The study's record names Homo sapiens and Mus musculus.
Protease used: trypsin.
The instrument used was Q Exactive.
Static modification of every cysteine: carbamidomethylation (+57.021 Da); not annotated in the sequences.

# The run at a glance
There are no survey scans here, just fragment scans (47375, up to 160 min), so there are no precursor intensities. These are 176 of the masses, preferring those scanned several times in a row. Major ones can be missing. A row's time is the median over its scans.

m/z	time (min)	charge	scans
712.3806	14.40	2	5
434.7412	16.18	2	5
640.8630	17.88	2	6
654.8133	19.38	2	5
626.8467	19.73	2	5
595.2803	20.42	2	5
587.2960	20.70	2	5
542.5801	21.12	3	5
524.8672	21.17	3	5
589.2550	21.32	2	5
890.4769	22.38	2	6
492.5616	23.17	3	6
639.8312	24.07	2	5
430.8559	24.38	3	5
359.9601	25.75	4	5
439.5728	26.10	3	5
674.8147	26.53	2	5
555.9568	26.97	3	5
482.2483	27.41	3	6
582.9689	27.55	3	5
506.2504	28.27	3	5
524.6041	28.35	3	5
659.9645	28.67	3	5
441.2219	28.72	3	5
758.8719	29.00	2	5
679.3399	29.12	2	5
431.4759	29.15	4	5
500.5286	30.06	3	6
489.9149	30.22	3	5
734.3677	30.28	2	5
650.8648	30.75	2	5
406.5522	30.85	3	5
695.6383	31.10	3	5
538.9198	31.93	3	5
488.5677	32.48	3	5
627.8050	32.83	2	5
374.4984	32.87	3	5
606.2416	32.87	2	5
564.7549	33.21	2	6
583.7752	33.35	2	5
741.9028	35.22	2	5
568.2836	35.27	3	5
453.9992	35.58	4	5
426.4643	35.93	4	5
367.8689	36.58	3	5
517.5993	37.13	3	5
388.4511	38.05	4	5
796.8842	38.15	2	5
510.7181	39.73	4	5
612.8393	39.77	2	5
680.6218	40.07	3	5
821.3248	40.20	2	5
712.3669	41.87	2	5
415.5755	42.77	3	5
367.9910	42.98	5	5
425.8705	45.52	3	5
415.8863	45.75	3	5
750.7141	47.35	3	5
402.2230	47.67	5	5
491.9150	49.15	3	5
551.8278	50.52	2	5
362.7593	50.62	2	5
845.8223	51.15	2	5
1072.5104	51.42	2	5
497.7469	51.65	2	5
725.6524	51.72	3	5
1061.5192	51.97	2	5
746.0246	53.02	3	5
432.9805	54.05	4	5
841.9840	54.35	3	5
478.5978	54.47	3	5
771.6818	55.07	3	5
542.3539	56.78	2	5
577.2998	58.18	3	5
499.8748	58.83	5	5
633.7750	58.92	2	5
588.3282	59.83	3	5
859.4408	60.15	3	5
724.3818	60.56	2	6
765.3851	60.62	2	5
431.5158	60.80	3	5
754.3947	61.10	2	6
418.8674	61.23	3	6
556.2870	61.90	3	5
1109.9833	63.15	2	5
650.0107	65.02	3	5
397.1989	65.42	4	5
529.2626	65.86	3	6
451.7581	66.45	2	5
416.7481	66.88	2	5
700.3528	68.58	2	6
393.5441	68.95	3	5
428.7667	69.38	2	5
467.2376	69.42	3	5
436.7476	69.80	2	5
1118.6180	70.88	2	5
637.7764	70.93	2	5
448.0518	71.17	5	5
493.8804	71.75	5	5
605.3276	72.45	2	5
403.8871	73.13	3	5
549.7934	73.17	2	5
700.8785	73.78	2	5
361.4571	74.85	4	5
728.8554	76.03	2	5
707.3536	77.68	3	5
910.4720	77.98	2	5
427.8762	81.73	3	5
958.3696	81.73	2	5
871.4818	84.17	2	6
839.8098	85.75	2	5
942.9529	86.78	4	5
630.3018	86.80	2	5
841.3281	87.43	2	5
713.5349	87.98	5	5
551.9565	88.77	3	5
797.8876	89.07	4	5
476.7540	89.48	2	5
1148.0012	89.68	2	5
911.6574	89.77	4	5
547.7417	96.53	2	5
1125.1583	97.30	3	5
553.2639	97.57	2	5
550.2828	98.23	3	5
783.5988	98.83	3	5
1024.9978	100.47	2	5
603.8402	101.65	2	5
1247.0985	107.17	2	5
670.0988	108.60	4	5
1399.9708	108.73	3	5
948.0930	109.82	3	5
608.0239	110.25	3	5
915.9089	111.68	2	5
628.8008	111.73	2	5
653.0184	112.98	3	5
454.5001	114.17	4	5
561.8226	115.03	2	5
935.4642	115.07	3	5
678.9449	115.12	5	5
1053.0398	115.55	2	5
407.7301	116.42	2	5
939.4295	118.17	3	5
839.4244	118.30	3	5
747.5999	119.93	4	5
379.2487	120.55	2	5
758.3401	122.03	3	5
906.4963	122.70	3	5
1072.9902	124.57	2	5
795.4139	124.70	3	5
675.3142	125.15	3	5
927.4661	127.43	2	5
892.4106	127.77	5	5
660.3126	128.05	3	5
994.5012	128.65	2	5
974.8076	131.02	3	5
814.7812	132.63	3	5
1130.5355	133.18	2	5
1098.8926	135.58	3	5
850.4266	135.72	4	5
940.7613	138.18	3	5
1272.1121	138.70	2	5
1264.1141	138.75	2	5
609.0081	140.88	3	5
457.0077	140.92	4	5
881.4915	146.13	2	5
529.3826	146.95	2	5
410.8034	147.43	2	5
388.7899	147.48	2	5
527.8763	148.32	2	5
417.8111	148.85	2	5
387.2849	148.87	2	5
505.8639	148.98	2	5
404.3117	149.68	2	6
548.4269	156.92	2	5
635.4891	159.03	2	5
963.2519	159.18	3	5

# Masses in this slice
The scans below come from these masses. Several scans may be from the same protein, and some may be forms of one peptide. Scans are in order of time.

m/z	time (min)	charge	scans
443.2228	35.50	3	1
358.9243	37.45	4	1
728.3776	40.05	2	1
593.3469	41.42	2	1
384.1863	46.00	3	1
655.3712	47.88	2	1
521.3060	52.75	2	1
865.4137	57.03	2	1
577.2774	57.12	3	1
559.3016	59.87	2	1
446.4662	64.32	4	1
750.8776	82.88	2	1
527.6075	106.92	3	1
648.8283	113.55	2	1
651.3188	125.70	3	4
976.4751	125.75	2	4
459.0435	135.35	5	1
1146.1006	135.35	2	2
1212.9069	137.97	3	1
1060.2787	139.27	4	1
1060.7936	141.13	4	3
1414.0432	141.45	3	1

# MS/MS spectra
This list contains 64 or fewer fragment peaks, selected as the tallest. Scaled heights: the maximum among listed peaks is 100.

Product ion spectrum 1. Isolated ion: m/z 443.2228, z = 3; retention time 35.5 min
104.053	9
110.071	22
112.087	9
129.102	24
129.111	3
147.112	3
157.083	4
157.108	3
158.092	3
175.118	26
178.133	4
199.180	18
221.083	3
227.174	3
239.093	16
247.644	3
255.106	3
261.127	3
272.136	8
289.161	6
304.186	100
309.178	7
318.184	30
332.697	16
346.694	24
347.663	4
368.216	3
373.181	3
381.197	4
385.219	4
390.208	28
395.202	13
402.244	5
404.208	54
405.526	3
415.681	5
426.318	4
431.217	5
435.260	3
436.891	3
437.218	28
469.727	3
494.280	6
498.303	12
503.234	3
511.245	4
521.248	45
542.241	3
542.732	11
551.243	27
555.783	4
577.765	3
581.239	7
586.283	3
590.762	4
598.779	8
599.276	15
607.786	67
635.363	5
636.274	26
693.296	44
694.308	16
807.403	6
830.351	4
Peaks accounted for: 175.118 is y1+ +R; 289.161 is y2+ +N; 390.208 is y3+ +T; 521.248 is y4+ +M; 261.127 is y4++; 636.274 is y5+ +D; 693.296 is y6+ +G; 830.351 is y7+ +H; 415.681 is y7++; 551.243 is y9++ +RD; 607.786 is y10++ +I; 405.526 is y10+++; 227.174 is b2+ +II; 498.303 is b4+ +RD; 635.363 is b5+ +H; 318.184 is b5++; 346.694 is b6++ +G; 807.403 is b7+ +D; 404.208 is b7++; 469.727 is b8++ +M; 157.108 is y1-H2O+; 158.092 is y1-NH3+; 272.136 is y2-NH3+; 373.181 is y3-NH3+; 503.234 is y4-H2O+; 542.241 is y9-H2O++; 542.732 is y9-NH3++; 598.779 is y10-H2O++; 599.276 is y10-NH3++; 309.178 is b5-H2O++; 395.202 is b7-H2O++; 511.245 is b9-H2O++; 199.180 is a2+; 437.218 is prec-H2O+++; 385.219 is internal IRD; 104.053 is immonium M; 110.071 is immonium H; 112.087 is immonium R-NH3
Match: IIRDHGDMTNR, 99%

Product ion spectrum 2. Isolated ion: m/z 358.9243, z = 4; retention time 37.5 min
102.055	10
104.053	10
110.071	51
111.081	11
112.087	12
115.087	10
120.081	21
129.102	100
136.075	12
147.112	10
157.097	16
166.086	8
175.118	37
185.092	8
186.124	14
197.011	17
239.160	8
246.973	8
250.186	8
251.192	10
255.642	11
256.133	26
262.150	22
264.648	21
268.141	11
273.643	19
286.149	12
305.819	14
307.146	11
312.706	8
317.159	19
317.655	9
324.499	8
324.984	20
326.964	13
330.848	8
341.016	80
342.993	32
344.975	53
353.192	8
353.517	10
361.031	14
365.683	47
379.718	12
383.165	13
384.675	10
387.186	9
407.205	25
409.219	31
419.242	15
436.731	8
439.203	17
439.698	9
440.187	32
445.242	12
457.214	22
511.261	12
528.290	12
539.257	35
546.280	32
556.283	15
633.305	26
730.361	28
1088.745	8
Peaks accounted for: 175.118 is y1+ +R; 262.150 is y2+ +S; 409.219 is y3+ +F; 546.280 is y4+ +H; 273.643 is y4++; 633.305 is y5+ +S; 317.159 is y5++; 730.361 is y6+ +P; 365.683 is y6++; 439.203 is y7++ +M(+15.99); 457.214 is b4+; 556.283 is b5+ +V; 407.205 is y7-CH4SO++; 268.141 is b2-NH3+; 383.165 is b3-NH3+; 440.187 is b4-NH3+; 539.257 is b5-NH3+; 528.290 is a5+; 104.053 is immonium M; 110.071 is immonium H; 112.087 is immonium R-NH3; 120.081 is immonium F
Match: QRN(+0.98)GVM(+15.99)PSHFSR, 90%

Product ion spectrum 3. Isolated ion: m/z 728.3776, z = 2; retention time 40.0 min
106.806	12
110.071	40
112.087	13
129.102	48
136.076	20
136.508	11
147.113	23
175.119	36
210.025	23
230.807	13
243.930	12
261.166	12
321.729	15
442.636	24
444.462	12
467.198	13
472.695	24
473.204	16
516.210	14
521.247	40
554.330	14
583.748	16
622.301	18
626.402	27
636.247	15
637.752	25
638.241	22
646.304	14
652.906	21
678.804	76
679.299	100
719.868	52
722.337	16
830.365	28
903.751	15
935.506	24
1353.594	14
Compared with scan 1, this peptide measures about 128.09 Da heavier. Shared peaks include that scan's y1+, y4+ and y7+. Shifted by that mass: scan 1's b4+ to 626.402 (b5+ here), b7+ to 935.506 (b8+ here).
Peaks accounted for: 175.119 is y1+ +R; 521.247 is y4+ +MTN; 830.365 is y7+ +HGD; 473.204 is y8++ +D; 626.402 is b5+; 935.506 is b8+ +HGD; 719.868 is prec-NH3++; 110.071 is immonium H; 112.087 is immonium R-NH3
Match: KIIRDHGDMTNR, 90%

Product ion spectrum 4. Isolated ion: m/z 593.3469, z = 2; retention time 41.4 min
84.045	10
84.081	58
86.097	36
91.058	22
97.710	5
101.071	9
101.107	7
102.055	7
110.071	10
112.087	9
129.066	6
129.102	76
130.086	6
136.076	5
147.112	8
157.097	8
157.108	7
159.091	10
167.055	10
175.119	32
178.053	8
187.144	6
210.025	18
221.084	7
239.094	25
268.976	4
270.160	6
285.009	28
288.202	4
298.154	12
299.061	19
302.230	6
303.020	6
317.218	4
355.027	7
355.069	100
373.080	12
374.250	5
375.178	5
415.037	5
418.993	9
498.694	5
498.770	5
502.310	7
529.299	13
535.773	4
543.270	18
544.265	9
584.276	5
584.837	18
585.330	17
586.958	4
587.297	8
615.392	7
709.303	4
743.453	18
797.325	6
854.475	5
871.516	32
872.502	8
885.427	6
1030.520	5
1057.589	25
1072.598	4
Peaks accounted for: 175.119 is y1+ +R; 374.250 is y3+ +AK; 502.310 is y4+ +Q; 615.392 is y5+ +L; 743.453 is y6+ +Q; 871.516 is y7+ +Q; 1057.589 is y8+ +W; 529.299 is y8++; 157.108 is y1-H2O+; 854.475 is y7-NH3+; 298.154 is b2-NH3+; 101.107 is a1+; 584.837 is prec-NH3++; 84.045 is immonium Q-NH3; 84.081 is immonium K-NH3; 86.097 is immonium L/I; 101.071 is immonium Q; 112.087 is immonium R-NH3; 159.091 is immonium W
Match: KWQQLQAKR, 99%

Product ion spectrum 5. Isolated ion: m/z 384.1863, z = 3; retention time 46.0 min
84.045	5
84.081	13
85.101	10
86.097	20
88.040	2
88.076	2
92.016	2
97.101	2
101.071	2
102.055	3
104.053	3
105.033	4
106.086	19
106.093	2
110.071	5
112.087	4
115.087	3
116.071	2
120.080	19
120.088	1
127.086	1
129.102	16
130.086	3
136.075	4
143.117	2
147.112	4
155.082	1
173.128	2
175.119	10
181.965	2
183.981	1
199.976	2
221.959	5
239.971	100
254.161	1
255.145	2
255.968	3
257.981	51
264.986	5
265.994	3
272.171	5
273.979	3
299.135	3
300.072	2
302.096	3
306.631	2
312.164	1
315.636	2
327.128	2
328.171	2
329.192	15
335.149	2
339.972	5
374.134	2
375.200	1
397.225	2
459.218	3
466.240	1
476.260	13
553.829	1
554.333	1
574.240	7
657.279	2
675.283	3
Peaks accounted for: 175.119 is y1+ +R; 272.171 is y2+ +P; 329.192 is y3+ +G; 476.260 is y4+ +F; 459.218 is b4+; 574.240 is b5+ +D; 675.283 is b6+ +T; 254.161 is y2-H2O+; 255.145 is y2-NH3+; 312.164 is y3-NH3+; 657.279 is b6-H2O+; 88.040 is immonium D; 104.053 is immonium M; 112.087 is immonium R-NH3; 120.080 is immonium F
Match: MRGNDTFGPR, 99%

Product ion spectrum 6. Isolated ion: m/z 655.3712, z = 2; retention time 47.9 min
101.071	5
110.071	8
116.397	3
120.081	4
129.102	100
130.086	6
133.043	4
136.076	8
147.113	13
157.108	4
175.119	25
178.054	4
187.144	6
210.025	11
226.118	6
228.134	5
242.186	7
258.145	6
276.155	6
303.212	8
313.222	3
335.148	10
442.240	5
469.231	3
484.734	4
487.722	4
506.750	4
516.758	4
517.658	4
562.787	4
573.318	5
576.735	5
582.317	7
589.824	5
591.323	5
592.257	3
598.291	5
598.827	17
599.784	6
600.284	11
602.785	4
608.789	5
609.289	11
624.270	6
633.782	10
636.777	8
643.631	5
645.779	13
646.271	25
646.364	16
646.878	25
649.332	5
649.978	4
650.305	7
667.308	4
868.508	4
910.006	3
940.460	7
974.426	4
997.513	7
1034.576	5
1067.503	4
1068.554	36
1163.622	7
Peaks accounted for: 147.113 is y1+ +K; 276.155 is y2+ +E; 997.513 is y8+; 1068.554 is y9+ +A; 598.827 is y10++ +K; 242.186 is b2+ +IK; 313.222 is b3+ +A; 1034.576 is b9+; 1163.622 is b10+ +E; 582.317 is b10++; 129.102 is y1-H2O+; 130.086 is y1-NH3+; 258.145 is y2-H2O+; 589.824 is y10-H2O++; 646.364 is prec-H2O++
Match: IKATVEELKEK, carrying a sodium ion in place of a proton (+21.982 Da) at an undetermined site, 90%

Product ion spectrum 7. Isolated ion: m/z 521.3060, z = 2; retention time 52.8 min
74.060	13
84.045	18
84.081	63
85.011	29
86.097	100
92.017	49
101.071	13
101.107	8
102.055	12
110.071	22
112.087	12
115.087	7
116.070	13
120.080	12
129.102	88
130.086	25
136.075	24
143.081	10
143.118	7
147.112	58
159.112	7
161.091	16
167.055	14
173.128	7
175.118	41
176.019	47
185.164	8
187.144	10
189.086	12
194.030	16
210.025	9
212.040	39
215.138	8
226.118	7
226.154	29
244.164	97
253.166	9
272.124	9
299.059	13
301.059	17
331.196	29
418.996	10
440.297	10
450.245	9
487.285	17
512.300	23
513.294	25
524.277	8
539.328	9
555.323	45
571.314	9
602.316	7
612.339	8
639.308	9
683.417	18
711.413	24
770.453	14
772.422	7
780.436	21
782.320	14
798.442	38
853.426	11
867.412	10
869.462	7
Peaks accounted for: 147.112 is y1+ +K; 244.164 is y2+ +P; 331.196 is y3+ +S; 487.285 is y5+ +GV; 602.316 is y6+ +N(+0.98); 772.422 is y8+ +GI; 440.297 is b4+; 555.323 is b5+ +N(+0.98); 612.339 is b6+ +G; 711.413 is b7+ +V; 798.442 is b8+ +S; 129.102 is y1-H2O+; 130.086 is y1-NH3+; 226.154 is y2-H2O+; 253.166 is b2-NH3+; 780.436 is b8-H2O+; 683.417 is a7+; 770.453 is a8+; 512.300 is prec-H2O++; 272.124 is internal N(+0.98)GV; 84.081 is immonium K-NH3; 86.097 is immonium L/I; 101.107 is immonium K; 112.087 is immonium R-NH3
Match: IRGIN(+0.98)GVSPK, 99%

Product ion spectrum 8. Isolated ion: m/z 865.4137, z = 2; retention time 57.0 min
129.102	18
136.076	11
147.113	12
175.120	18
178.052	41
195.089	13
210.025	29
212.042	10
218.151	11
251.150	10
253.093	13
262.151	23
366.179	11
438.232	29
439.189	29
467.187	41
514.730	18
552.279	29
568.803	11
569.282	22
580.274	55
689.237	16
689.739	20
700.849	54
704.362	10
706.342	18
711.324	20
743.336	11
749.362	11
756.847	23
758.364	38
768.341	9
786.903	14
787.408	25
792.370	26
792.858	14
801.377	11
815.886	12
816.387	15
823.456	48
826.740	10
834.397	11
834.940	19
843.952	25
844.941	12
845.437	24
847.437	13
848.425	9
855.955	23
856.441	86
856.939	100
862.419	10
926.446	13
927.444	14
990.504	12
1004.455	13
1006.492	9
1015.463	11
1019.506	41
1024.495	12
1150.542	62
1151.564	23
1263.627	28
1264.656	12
Peaks accounted for: 147.113 is y1+ +K; 218.151 is y2+ +A; 438.232 is y4+ +GY; 569.282 is y5+ +M; 706.342 is y6+ +H; 834.397 is y7+ +Q; 1019.506 is y9+ +GK; 1150.542 is y10+ +M; 1263.627 is y11+ +L; 700.849 is y12++ +H; 758.364 is y13++ +D; 815.886 is y14++ +D; 467.187 is b4+; 580.274 is b5+ +L; 711.324 is b6+ +M; 768.341 is b7+ +G; 1024.495 is b9+ +KQ; 756.847 is b13++; 792.370 is b14++ +A; 129.102 is y1-H2O+; 749.362 is y13-H2O++; 1006.492 is b9-H2O+; 552.279 is a5+; 366.179 is internal DHL; 136.076 is immonium Y; 816.387 is y14++ isotope
Match: VDDHLMGKQHMGYAK, 99%

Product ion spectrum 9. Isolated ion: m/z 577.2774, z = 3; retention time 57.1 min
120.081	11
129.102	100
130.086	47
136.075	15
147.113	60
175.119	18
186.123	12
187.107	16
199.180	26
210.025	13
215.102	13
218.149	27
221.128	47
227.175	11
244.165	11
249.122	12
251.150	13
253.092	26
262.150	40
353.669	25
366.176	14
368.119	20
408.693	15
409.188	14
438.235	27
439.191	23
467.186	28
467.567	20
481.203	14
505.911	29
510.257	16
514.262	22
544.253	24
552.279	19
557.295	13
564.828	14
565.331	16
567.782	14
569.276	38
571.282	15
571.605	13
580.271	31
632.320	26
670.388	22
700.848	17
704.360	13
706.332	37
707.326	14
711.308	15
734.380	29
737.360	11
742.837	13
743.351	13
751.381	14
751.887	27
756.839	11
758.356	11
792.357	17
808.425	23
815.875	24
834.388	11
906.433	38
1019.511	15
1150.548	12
Same neutral mass as scan 8, at another charge and at about the same time. Recurring here: that scan's y5+, y6+, y7+, y9+, y10+, y12++, y13++ and y14++.
Peaks accounted for: 147.113 is y1+ +K; 218.149 is y2+ +A; 438.235 is y4+ +GY; 569.276 is y5+ +M; 706.332 is y6+ +H; 353.669 is y6++; 834.388 is y7+ +Q; 1019.511 is y9+ +GK; 510.257 is y9++; 1150.548 is y10+ +M; 632.320 is y11++ +L; 700.848 is y12++ +H; 467.567 is y12+++; 758.356 is y13++ +D; 505.911 is y13+++; 815.875 is y14++ +D; 544.253 is y14+++; 215.102 is b2+ +VD; 467.186 is b4+ +DH; 580.271 is b5+ +L; 711.308 is b6+ +M; 756.839 is b13++; 792.357 is b14++ +A; 129.102 is y1-H2O+; 130.086 is y1-NH3+; 409.188 is y7-NH3++; 187.107 is a2+; 439.191 is a4+; 552.279 is a5+; 571.605 is prec-NH3+++; 186.123 is internal GK; 251.150 is internal HL; 253.092 is internal DH; 366.176 is internal DHL; 368.119 is internal DDH; 481.203 is internal DDHL; 136.075 is immonium Y
Match: VDDHLMGKQHMGYAK, 99%

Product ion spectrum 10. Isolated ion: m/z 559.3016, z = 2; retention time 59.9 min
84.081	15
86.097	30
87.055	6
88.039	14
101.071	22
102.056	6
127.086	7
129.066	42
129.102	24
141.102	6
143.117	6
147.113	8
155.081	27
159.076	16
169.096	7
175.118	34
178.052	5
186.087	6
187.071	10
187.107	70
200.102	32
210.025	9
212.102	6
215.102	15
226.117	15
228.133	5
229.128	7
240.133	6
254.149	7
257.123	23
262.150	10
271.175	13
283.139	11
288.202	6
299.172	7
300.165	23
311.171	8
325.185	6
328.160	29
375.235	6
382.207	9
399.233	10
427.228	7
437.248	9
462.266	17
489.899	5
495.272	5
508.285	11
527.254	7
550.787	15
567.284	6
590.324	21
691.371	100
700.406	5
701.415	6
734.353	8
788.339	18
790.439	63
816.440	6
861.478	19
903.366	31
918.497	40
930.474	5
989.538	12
Peaks accounted for: 175.118 is y1+ +R; 262.150 is y2+ +S; 375.235 is y3+ +L; 462.266 is y4+ +S; 590.324 is y5+ +Q; 691.371 is y6+ +T; 790.439 is y7+ +V; 861.478 is y8+ +A; 918.497 is y9+ +G; 989.538 is y10+ +A; 495.272 is y10++; 129.066 is b2+ +GA; 200.102 is b3+ +A; 257.123 is b4+ +G; 328.160 is b5+ +A; 427.228 is b6+ +V; 101.071 is a2+; 229.128 is a4+; 300.165 is a5+; 399.233 is a6+; 550.787 is prec-NH3++; 228.133 is internal GAV; 299.172 is internal AGAV; 86.097 is immonium L/I
Match: GAAGAVTQSLSR, 99%

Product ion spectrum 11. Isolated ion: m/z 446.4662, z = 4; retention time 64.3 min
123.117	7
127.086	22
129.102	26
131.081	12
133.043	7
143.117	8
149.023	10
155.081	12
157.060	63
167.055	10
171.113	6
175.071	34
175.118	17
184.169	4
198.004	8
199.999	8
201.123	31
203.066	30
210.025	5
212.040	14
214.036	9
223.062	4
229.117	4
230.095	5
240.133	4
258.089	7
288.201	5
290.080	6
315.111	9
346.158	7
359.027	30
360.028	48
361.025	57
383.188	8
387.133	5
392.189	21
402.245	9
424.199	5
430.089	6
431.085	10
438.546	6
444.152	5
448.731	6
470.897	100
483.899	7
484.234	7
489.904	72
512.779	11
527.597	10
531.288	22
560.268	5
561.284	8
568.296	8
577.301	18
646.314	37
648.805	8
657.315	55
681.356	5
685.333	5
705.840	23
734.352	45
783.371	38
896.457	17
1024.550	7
Peaks accounted for: 175.118 is y1+ +R; 288.201 is y2+ +L; 402.245 is y3+ +N; 531.288 is y4+ +E; 646.314 is y5+ +D; 783.371 is y6+ +H; 392.189 is y6++; 896.457 is y7+ +I; 448.731 is y7++; 1024.550 is y8+ +K; 512.779 is y8++; 577.301 is y9++ +E; 657.315 is y10++ +C; 438.546 is y10+++; 705.840 is y11++ +P; 470.897 is y11+++; 734.352 is y12++ +G; 489.904 is y12+++; 527.597 is y13+++ +L; 203.066 is b2+ +SD; 383.188 is y6-H2O++; 568.296 is y9-H2O++; 648.805 is y10-NH3++; 560.268 is b10-H2O++; 175.071 is a2+; 127.086 is internal GP-CO; 143.117 is internal LG-CO; 155.081 is internal GP; 171.113 is internal LG; 201.123 is internal DL-CO; 229.117 is internal DL; 230.095 is internal PC-CO; 258.089 is internal PC; 290.080 is internal CE; 315.111 is internal GPC; 387.133 is internal PCE; 444.152 is internal GPCE; 133.043 is immonium C(cam)
Match: SDLGPCEKIHDENLR, 99%

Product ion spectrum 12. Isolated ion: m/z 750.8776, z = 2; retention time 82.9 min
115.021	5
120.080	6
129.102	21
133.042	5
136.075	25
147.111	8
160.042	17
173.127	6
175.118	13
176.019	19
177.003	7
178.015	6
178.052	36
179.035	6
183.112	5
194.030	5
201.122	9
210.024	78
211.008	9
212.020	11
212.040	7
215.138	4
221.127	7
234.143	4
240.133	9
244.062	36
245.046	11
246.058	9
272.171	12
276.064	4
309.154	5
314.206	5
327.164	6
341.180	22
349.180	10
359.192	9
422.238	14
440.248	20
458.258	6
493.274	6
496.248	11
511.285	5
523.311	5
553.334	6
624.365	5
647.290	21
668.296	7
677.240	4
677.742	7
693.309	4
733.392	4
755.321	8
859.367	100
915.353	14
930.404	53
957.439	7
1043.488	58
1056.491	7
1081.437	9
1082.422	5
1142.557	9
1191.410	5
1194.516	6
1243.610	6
Peaks accounted for: 175.118 is y1+ +R; 272.171 is y2+ +P; 647.290 is y5+ +SCQ; 859.367 is y7+ +PD; 930.404 is y8+ +A; 1043.488 is y9+ +L; 1142.557 is y10+ +V; 1243.610 is y11+ +T; 359.192 is b4+; 458.258 is b5+ +V; 240.133 is b3-H2O+; 341.180 is b4-H2O+; 440.248 is b5-H2O+; 553.334 is b6-H2O+; 624.365 is b7-H2O+; 173.127 is internal SI-CO; 183.112 is internal SI-H2O; 201.122 is internal SI; 215.138 is internal IT; 314.206 is internal ITV; 133.042 is immonium C(cam)
Match: GSITVLAPDSCQPR, 99%

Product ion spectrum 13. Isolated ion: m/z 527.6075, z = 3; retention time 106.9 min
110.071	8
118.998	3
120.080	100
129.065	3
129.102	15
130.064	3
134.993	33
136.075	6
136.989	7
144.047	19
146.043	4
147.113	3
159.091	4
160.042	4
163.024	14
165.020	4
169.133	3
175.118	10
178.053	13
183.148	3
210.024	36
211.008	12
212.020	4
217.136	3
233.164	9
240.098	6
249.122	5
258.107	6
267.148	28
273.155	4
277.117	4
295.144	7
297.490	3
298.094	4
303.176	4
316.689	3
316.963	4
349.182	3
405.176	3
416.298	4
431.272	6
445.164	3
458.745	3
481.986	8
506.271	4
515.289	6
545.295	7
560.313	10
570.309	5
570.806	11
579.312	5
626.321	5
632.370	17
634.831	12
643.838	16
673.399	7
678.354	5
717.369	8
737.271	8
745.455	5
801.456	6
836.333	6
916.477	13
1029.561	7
Peaks accounted for: 175.118 is y1+ +R; 303.176 is y2+ +Q; 431.272 is y3+ +K; 560.313 is y4+ +E; 673.399 is y5+ +I; 801.456 is y6+ +Q; 916.477 is y7+ +D; 458.745 is y7++; 1029.561 is y8+ +L; 515.289 is y8++; 579.312 is y9++ +Q; 643.838 is y10++ +E; 717.369 is y11++ +F; 295.144 is b2+ +FF; 570.309 is y9-H2O++; 570.806 is y9-NH3++; 634.831 is y10-H2O++; 267.148 is a2+; 240.098 is internal EQ-H2O; 249.122 is internal FE-CO; 258.107 is internal EQ; 277.117 is internal FE; 405.176 is internal FEQ; 120.080 is immonium F
Match: FFEQLDQIEKQR, 99%

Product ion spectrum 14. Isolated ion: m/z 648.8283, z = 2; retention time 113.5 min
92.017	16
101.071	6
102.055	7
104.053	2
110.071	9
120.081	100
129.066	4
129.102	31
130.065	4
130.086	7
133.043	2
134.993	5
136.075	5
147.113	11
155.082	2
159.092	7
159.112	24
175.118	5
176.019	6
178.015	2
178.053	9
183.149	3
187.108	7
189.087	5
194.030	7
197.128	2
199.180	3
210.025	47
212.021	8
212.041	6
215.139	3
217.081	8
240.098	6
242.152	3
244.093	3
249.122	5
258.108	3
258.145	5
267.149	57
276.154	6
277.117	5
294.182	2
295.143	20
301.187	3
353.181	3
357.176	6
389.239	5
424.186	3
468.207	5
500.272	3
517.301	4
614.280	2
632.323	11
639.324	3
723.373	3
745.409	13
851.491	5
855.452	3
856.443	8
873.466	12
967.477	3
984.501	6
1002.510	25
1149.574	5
Relative to scan 13, this peptide measures about 284.16 Da lighter. The peaks in common include that scan's b2+. Moved by the same mass: that scan's y3+ to 147.113 (y1+ here), y4+ to 276.154 (y2+ here), y5+ to 389.239 (y3+ here), y6+ to 517.301 (y4+ here), y7+ to 632.323 (y5+ here).
Peaks accounted for: 147.113 is y1+ +K; 276.154 is y2+ +E; 389.239 is y3+ +I; 517.301 is y4+ +Q; 632.323 is y5+ +D; 745.409 is y6+ +L; 873.466 is y7+ +Q; 1002.510 is y8+ +E; 1149.574 is y9+ +F; 295.143 is b2+ +FF; 424.186 is b3+ +E; 129.102 is y1-H2O+; 130.086 is y1-NH3+; 258.145 is y2-H2O+; 500.272 is y4-NH3+; 855.452 is y7-H2O+; 856.443 is y7-NH3+; 984.501 is y8-H2O+; 267.149 is a2+; 240.098 is internal EQ-H2O; 244.093 is internal DQ; 249.122 is internal FE-CO; 258.108 is internal EQ; 277.117 is internal FE; 357.176 is internal QLD; 101.071 is immonium Q; 102.055 is immonium E; 120.081 is immonium F
Match: FFEQLDQIEK, 99%

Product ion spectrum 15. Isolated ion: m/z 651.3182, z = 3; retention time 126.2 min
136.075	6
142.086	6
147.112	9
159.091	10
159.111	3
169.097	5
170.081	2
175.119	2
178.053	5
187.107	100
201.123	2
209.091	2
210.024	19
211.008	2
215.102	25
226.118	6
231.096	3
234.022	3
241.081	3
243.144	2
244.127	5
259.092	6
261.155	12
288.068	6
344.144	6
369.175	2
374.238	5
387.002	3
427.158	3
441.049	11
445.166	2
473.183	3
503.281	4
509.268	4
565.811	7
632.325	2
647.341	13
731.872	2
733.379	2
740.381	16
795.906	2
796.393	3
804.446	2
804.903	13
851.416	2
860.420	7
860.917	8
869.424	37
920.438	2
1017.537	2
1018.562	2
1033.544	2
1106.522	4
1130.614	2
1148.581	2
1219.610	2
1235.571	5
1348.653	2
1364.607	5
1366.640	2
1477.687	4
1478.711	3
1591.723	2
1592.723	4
Peaks accounted for: 147.112 is y1+ +K; 261.155 is y2+ +N; 374.238 is y3+ +L; 503.281 is y4+ +E; 632.325 is y5+ +E; 1017.537 is y8+ +RQT; 509.268 is y8++; 1130.614 is y9+ +I; 565.811 is y9++; 647.341 is y10++ +Y; 740.381 is y11++ +W; 804.903 is y12++ +E; 869.424 is y13++ +E; 215.102 is b2+ +DV; 344.144 is b3+ +E; 473.183 is b4+ +E; 243.144 is y2-H2O+; 244.127 is y2-NH3+; 731.872 is y11-NH3++; 796.393 is y12-NH3++; 860.420 is y13-H2O++; 860.917 is y13-NH3++; 187.107 is a2+; 231.096 is internal TE; 241.081 is internal EE-H2O; 259.092 is internal EE; 136.075 is immonium Y; 159.091 is immonium W
Match: DVEEWYIRQTEELNK, 99%

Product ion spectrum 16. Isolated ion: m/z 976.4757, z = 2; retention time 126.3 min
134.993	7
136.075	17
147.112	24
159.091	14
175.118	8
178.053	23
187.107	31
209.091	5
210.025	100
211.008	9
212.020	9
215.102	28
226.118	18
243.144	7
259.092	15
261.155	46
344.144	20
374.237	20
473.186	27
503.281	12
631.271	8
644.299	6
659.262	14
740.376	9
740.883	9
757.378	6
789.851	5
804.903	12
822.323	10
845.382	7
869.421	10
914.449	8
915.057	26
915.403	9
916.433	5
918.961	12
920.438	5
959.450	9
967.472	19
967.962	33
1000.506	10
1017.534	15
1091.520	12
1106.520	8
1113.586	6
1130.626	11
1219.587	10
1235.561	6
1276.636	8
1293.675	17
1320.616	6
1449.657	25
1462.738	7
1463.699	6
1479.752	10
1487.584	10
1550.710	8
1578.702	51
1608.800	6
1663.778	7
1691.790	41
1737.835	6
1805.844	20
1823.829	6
Same neutral mass as scan 15, at another charge and at about the same time. Recurring here: scan 15's y2+, y3+, y4+, y8+, y9+, y11++, y12++ and y13++.
Peaks accounted for: 147.112 is y1+ +K; 261.155 is y2+ +N; 374.237 is y3+ +L; 503.281 is y4+ +E; 1017.534 is y8+; 1130.626 is y9+ +I; 1293.675 is y10+ +Y; 1479.752 is y11+ +W; 740.376 is y11++; 1608.800 is y12+ +E; 804.903 is y12++; 1737.835 is y13+ +E; 869.421 is y13++; 918.961 is y14++ +V; 215.102 is b2+ +DV; 344.144 is b3+ +E; 473.186 is b4+ +E; 659.262 is b5+ +W; 822.323 is b6+ +Y; 1091.520 is b8+ +IR; 1320.616 is b10+ +QT; 1449.657 is b11+ +E; 1578.702 is b12+ +E; 789.851 is b12++; 1691.790 is b13+ +L; 1805.844 is b14+ +N; 243.144 is y2-H2O+; 1000.506 is y8-NH3+; 1113.586 is y9-NH3+; 1276.636 is y10-NH3+; 1462.738 is y11-NH3+; 187.107 is a2+; 631.271 is a5+; 1550.710 is a12+; 967.472 is prec-H2O++; 967.962 is prec-NH3++; 259.092 is internal EE; 136.075 is immonium Y; 159.091 is immonium W; 740.883 is y11++ isotope
Match: DVEEWYIRQTEELNK, 99%

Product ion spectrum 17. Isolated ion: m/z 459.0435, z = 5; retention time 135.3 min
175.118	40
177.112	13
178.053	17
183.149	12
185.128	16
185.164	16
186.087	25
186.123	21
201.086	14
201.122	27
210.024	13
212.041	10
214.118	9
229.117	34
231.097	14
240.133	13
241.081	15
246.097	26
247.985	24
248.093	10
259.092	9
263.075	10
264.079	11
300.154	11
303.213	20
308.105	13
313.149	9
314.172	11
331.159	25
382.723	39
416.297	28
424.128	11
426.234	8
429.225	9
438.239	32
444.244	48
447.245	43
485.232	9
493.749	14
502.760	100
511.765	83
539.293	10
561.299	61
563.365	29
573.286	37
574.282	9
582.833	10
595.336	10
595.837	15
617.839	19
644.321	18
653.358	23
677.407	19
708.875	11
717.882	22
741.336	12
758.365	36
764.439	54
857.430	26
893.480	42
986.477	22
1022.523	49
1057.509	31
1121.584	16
Peaks accounted for: 175.118 is y1+ +R; 303.213 is y2+ +K; 416.297 is y3+ +L; 563.365 is y4+ +F; 677.407 is y5+ +N; 764.439 is y6+ +S; 382.723 is y6++; 893.480 is y7+ +E; 447.245 is y7++; 1022.523 is y8+ +E; 511.765 is y8++; 1121.584 is y9+ +V; 561.299 is y9++; 617.839 is y10++ +L; 653.358 is y11++ +A; 717.882 is y12++ +E; 331.159 is b3+ +KSD; 444.244 is b4+ +L; 573.286 is b5+ +E; 644.321 is b6+ +A; 758.365 is b7+ +N; 857.430 is b8+ +V; 429.225 is b8++; 986.477 is b9+ +E; 1057.509 is b10+ +A; 438.239 is y7-H2O++; 502.760 is y8-H2O++; 708.875 is y12-H2O++; 313.149 is b3-H2O+; 426.234 is b4-H2O+; 741.336 is b7-NH3+; 485.232 is b9-NH3++; 185.128 is internal AL; 186.087 is internal AN; 186.123 is internal NV-CO; 201.086 is internal EA; 201.122 is internal DL-CO; 214.118 is internal NV; 229.117 is internal DL; 231.097 is internal EE-CO; 241.081 is internal EE-H2O; 259.092 is internal EE; 300.154 is internal VEA; 314.172 is internal LEA
Match: KSDLEANVEALVEESNFLKR, 99%

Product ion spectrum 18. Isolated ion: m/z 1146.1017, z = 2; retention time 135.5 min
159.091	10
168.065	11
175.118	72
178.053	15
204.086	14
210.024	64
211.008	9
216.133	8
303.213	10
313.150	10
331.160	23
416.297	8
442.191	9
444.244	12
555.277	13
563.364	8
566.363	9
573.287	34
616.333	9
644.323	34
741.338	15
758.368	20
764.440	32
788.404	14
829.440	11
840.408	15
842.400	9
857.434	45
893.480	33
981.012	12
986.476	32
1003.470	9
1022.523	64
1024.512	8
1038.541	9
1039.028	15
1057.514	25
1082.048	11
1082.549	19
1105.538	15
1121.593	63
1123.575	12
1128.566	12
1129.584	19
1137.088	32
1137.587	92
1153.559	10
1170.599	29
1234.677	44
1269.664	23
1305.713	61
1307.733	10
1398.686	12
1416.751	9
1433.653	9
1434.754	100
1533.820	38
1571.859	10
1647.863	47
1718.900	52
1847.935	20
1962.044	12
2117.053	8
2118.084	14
Same neutral mass as scan 17, at another charge and at about the same time. The peaks in common include that scan's y1+, y2+, y3+, y4+, y6+, y7+, y8+ and y9+.
Peaks accounted for: 175.118 is y1+ +R; 303.213 is y2+ +K; 416.297 is y3+ +L; 563.364 is y4+ +F; 764.440 is y6+ +SN; 893.480 is y7+ +E; 1022.523 is y8+ +E; 1121.593 is y9+ +V; 1234.677 is y10+ +L; 1305.713 is y11+ +A; 1434.754 is y12+ +E; 1533.820 is y13+ +V; 1647.863 is y14+ +N; 1718.900 is y15+ +A; 1847.935 is y16+ +E; 981.012 is y17++ +L; 1038.541 is y18++ +D; 1082.048 is y19++ +S; 216.133 is b2+ +KS; 331.160 is b3+ +D; 444.244 is b4+ +L; 573.287 is b5+ +E; 644.323 is b6+ +A; 758.368 is b7+ +N; 857.434 is b8+ +V; 986.476 is b9+ +E; 1057.514 is b10+ +A; 1170.599 is b11+ +L; 1269.664 is b12+ +V; 2117.053 is b19+; 1416.751 is y12-H2O+; 313.150 is b3-H2O+; 555.277 is b5-H2O+; 741.338 is b7-NH3+; 840.408 is b8-NH3+; 616.333 is a6+; 829.440 is a8+; 1137.088 is prec-H2O++; 1137.587 is prec-NH3++; 1082.549 is y19++ isotope
Match: KSDLEANVEALVEESNFLKR, 99%

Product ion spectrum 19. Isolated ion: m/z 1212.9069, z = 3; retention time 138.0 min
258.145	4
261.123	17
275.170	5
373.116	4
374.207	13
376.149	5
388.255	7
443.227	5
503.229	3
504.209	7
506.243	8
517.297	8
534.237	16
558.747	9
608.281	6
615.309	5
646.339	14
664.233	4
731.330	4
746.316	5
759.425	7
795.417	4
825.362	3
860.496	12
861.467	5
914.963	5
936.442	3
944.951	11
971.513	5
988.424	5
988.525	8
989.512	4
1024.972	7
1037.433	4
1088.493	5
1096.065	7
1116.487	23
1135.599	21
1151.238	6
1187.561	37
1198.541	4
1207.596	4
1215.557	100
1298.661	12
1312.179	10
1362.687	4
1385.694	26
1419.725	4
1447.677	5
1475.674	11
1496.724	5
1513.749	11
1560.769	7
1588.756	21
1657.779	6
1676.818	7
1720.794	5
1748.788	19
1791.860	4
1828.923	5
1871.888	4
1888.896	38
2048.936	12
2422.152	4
Peaks accounted for: 275.170 is y2+ +QK; 388.255 is y3+ +L; 517.297 is y4+ +E; 646.339 is y5+ +E; 759.425 is y6+ +I; 988.525 is y8+ +QT; 1135.599 is y9+ +F; 1298.661 is y10+ +Y; 1385.694 is y11+ +S; 1513.749 is y12+ +Q; 1676.818 is y13+ +Y; 1888.896 is y15+ +PD; 944.951 is y15++; 2048.936 is y16+ +C; 1024.972 is y16++; 731.330 is b5+; 988.424 is b7+ +EQ; 1116.487 is b8+ +Q; 558.747 is b8++; 1215.557 is b9+ +V; 608.281 is b9++; 1475.674 is b11+ +PY; 1588.756 is b12+ +L; 1748.788 is b13+ +C; 258.145 is y2-NH3+; 971.513 is y8-NH3+; 1496.724 is y12-NH3+; 936.442 is y15-NH3++; 1198.541 is b9-NH3+; 1088.493 is a8+; 1187.561 is a9+; 1447.677 is a11+; 1560.769 is a12+; 1720.794 is a13+; 261.123 is internal PY; 373.116 is internal CPD; 374.207 is internal PYL; 376.149 is internal PDY; 504.209 is internal PDYQ; 534.237 is internal PYLC; 746.316 is internal PYLCPD
Match: IRDWCEQQVPYLCPDYQSYFQTIEELQK, 90%

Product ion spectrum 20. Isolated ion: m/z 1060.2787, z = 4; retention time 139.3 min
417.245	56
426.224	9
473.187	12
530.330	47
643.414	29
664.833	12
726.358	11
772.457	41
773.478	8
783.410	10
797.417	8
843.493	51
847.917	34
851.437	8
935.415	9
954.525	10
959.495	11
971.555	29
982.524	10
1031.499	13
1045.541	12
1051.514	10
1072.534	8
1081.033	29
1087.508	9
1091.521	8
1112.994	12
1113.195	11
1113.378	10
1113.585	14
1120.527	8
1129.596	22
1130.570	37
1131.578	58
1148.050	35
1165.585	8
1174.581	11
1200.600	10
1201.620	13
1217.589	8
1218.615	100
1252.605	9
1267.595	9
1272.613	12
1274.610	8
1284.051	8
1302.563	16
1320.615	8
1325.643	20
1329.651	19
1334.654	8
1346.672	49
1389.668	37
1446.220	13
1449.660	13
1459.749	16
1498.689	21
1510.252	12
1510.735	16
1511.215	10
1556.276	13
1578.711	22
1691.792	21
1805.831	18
Peaks accounted for: 417.245 is y3+ +ELR; 530.330 is y4+ +I; 643.414 is y5+ +I; 772.457 is y6+ +E; 843.493 is y7+ +A; 971.555 is y8+ +Q; 1131.578 is y9+ +C; 1218.615 is y10+ +S; 1346.672 is y11+ +Q; 1459.749 is y12+ +L; 473.187 is b4+; 935.415 is b7+ +WYI; 1091.521 is b8+ +R; 1320.615 is b10+ +QT; 1449.660 is b11+ +E; 1578.711 is b12+ +E; 1691.792 is b13+ +L; 1805.831 is b14+ +N; 1031.499 is b16++ +KQ; 1081.033 is b17++ +V; 1130.570 is b18++ +V; 1217.589 is b20++ +SS; 1325.643 is b22++ +SE; 1389.668 is b23++ +Q; 1446.220 is b24++ +L; 1510.252 is b25++ +Q; 954.525 is y8-NH3+; 1113.585 is y9-H2O+; 1200.600 is y10-H2O+; 1329.651 is y11-NH3+; 664.833 is y11-H2O++; 1252.605 is b21-NH3++
Match: DVEEWYIRQTEELNKQVVSSSEQLQSCQAEIIELR picked at isotope +1, 99%

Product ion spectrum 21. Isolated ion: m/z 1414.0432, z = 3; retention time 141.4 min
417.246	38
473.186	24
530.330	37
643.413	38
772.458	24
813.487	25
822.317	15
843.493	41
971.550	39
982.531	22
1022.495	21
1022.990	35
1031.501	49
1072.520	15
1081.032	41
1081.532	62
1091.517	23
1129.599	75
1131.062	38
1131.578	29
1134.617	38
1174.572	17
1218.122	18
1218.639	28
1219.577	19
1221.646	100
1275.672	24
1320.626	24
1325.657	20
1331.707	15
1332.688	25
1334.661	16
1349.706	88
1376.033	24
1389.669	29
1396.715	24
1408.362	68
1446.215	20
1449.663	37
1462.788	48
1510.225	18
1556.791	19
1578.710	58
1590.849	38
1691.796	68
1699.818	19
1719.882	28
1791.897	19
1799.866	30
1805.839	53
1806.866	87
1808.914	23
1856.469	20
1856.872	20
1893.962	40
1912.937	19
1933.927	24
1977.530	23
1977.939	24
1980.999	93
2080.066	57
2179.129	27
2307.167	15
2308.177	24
Peaks accounted for: 417.246 is y3+ +ELR; 530.330 is y4+ +I; 643.413 is y5+ +I; 772.458 is y6+ +E; 843.493 is y7+ +A; 971.550 is y8+ +Q; 1131.578 is y9+ +C; 1977.939 is y17+; 473.186 is b4+; 822.317 is b6+ +WY; 1091.517 is b8+ +IR; 1219.577 is b9+ +Q; 1320.626 is b10+ +T; 1449.663 is b11+ +E; 1578.710 is b12+ +E; 1691.796 is b13+ +L; 1805.839 is b14+ +N; 1933.927 is b15+ +K; 1031.501 is b16++ +Q; 1081.032 is b17++ +V; 1389.669 is b23++; 1446.215 is b24++ +L; 1510.225 is b25++ +Q; 1699.818 is y14-NH3+; 1022.495 is b16-H2O++; 1022.990 is b16-NH3++; 1072.520 is b17-NH3++; 1081.532 is b17++ isotope
Match: DVEEWYIRQTEELNKQVVSSSEQLQSCQAEIIELR picked at isotope +3, 90%

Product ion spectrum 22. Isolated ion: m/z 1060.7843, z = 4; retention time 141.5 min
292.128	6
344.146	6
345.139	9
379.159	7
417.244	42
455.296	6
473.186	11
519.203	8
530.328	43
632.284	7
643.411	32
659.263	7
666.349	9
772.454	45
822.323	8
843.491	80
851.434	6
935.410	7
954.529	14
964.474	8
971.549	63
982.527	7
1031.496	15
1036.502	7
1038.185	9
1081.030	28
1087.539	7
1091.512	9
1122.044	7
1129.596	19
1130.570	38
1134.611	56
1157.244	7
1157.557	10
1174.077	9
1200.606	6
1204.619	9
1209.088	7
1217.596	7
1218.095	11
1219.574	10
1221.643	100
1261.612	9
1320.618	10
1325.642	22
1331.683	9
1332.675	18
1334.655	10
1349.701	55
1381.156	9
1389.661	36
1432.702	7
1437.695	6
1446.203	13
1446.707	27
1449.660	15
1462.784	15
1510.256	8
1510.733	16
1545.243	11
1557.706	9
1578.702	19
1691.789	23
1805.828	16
Peaks accounted for: 417.244 is y3+ +ELR; 530.328 is y4+ +I; 643.411 is y5+ +I; 772.454 is y6+ +E; 843.491 is y7+ +A; 971.549 is y8+ +Q; 344.146 is b3+ +DVE; 473.186 is b4+ +E; 659.263 is b5+ +W; 822.323 is b6+ +Y; 935.410 is b7+ +I; 1091.512 is b8+ +R; 1219.574 is b9+ +Q; 1320.618 is b10+ +T; 1449.660 is b11+ +E; 1578.702 is b12+ +E; 1691.789 is b13+ +L; 1805.828 is b14+ +N; 1031.496 is b16++ +KQ; 1081.030 is b17++ +V; 1130.570 is b18++ +V; 1174.077 is b19++ +S; 1217.596 is b20++ +S; 1325.642 is b22++ +SE; 1389.661 is b23++ +Q; 1446.203 is b24++ +L; 964.474 is b24+++; 954.529 is y8-NH3+; 1200.606 is y10-H2O+; 1122.044 is b18-NH3++; 1209.088 is b20-NH3++; 1381.156 is b23-NH3++; 1437.695 is b24-NH3++; 1545.243 is b26-NH3++; 345.139 is internal SEQ; 455.296 is internal KQVV; 1218.095 is b20++ isotope; 1446.707 is b24++ isotope
Match: DVEEWYIRQTEELNKQVVSSSEQLQSCQAEIIELR picked at isotope +3, 85%; else other, 15%

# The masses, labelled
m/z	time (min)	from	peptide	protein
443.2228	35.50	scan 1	IIRDHGDMTNR	PRPF8
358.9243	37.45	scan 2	QRN(+0.98)GVM(+15.99)PSHFSR	RPS19
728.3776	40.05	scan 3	KIIRDHGDMTNR	PRPF8
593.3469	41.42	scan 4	KWQQLQAKR	PRPF8
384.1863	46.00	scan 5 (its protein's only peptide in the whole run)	MRGNDTFGPR	AKAP8L (rests on one peptide)
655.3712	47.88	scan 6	IKATVEELKEK with a sodium ion in place of a proton (+21.982 Da) (unlocalised)	LUC7L3
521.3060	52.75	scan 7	IRGIN(+0.98)GVSPK	RPL7
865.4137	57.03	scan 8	VDDHLMGKQHMGYAK	LUC7L3
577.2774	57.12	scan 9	VDDHLMGKQHMGYAK	LUC7L3
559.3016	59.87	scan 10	GAAGAVTQSLSR	TAF4
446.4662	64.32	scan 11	SDLGPCEKIHDENLR	LUC7L3
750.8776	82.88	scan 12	GSITVLAPDSCQPR	-
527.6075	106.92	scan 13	FFEQLDQIEKQR	TAF4
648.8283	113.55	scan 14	FFEQLDQIEK	TAF4
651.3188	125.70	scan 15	DVEEWYIRQTEELNK	-
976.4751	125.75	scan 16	DVEEWYIRQTEELNK	-
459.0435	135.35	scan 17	KSDLEANVEALVEESNFLKR	-
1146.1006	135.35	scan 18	KSDLEANVEALVEESNFLKR	-
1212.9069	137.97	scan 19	IRDWCEQQVPYLCPDYQSYFQTIEELQK	-
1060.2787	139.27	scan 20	DVEEWYIRQTEELNKQVVSSSEQLQSCQAEIIELR picked at isotope +1	-
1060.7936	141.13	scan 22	DVEEWYIRQTEELNKQVVSSSEQLQSCQAEIIELR picked at isotope +3	-
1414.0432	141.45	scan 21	DVEEWYIRQTEELNKQVVSSSEQLQSCQAEIIELR picked at isotope +3	-

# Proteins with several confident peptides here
- Scans 1, 3 and 4: 3 peptides of Pre-mRNA-processing-splicing factor 8 (PRPF8, Q6P2Q9, Homo sapiens). These scans cover residues 36-44 and 68-79 of its 2335 residues.
- Scans 6, 8, 9 and 11: 3 peptides of Luc7-like protein 3 (LUC7L3, O95232, Homo sapiens). These scans cover residues 53-67 and 208-233 of its 432 residues.
- Scans 10, 13 and 14: 3 peptides of Transcription initiation factor TFIID subunit 4 (TAF4, O00268, Homo sapiens). These scans cover residues 403-414 and 946-957 of its 1085 residues.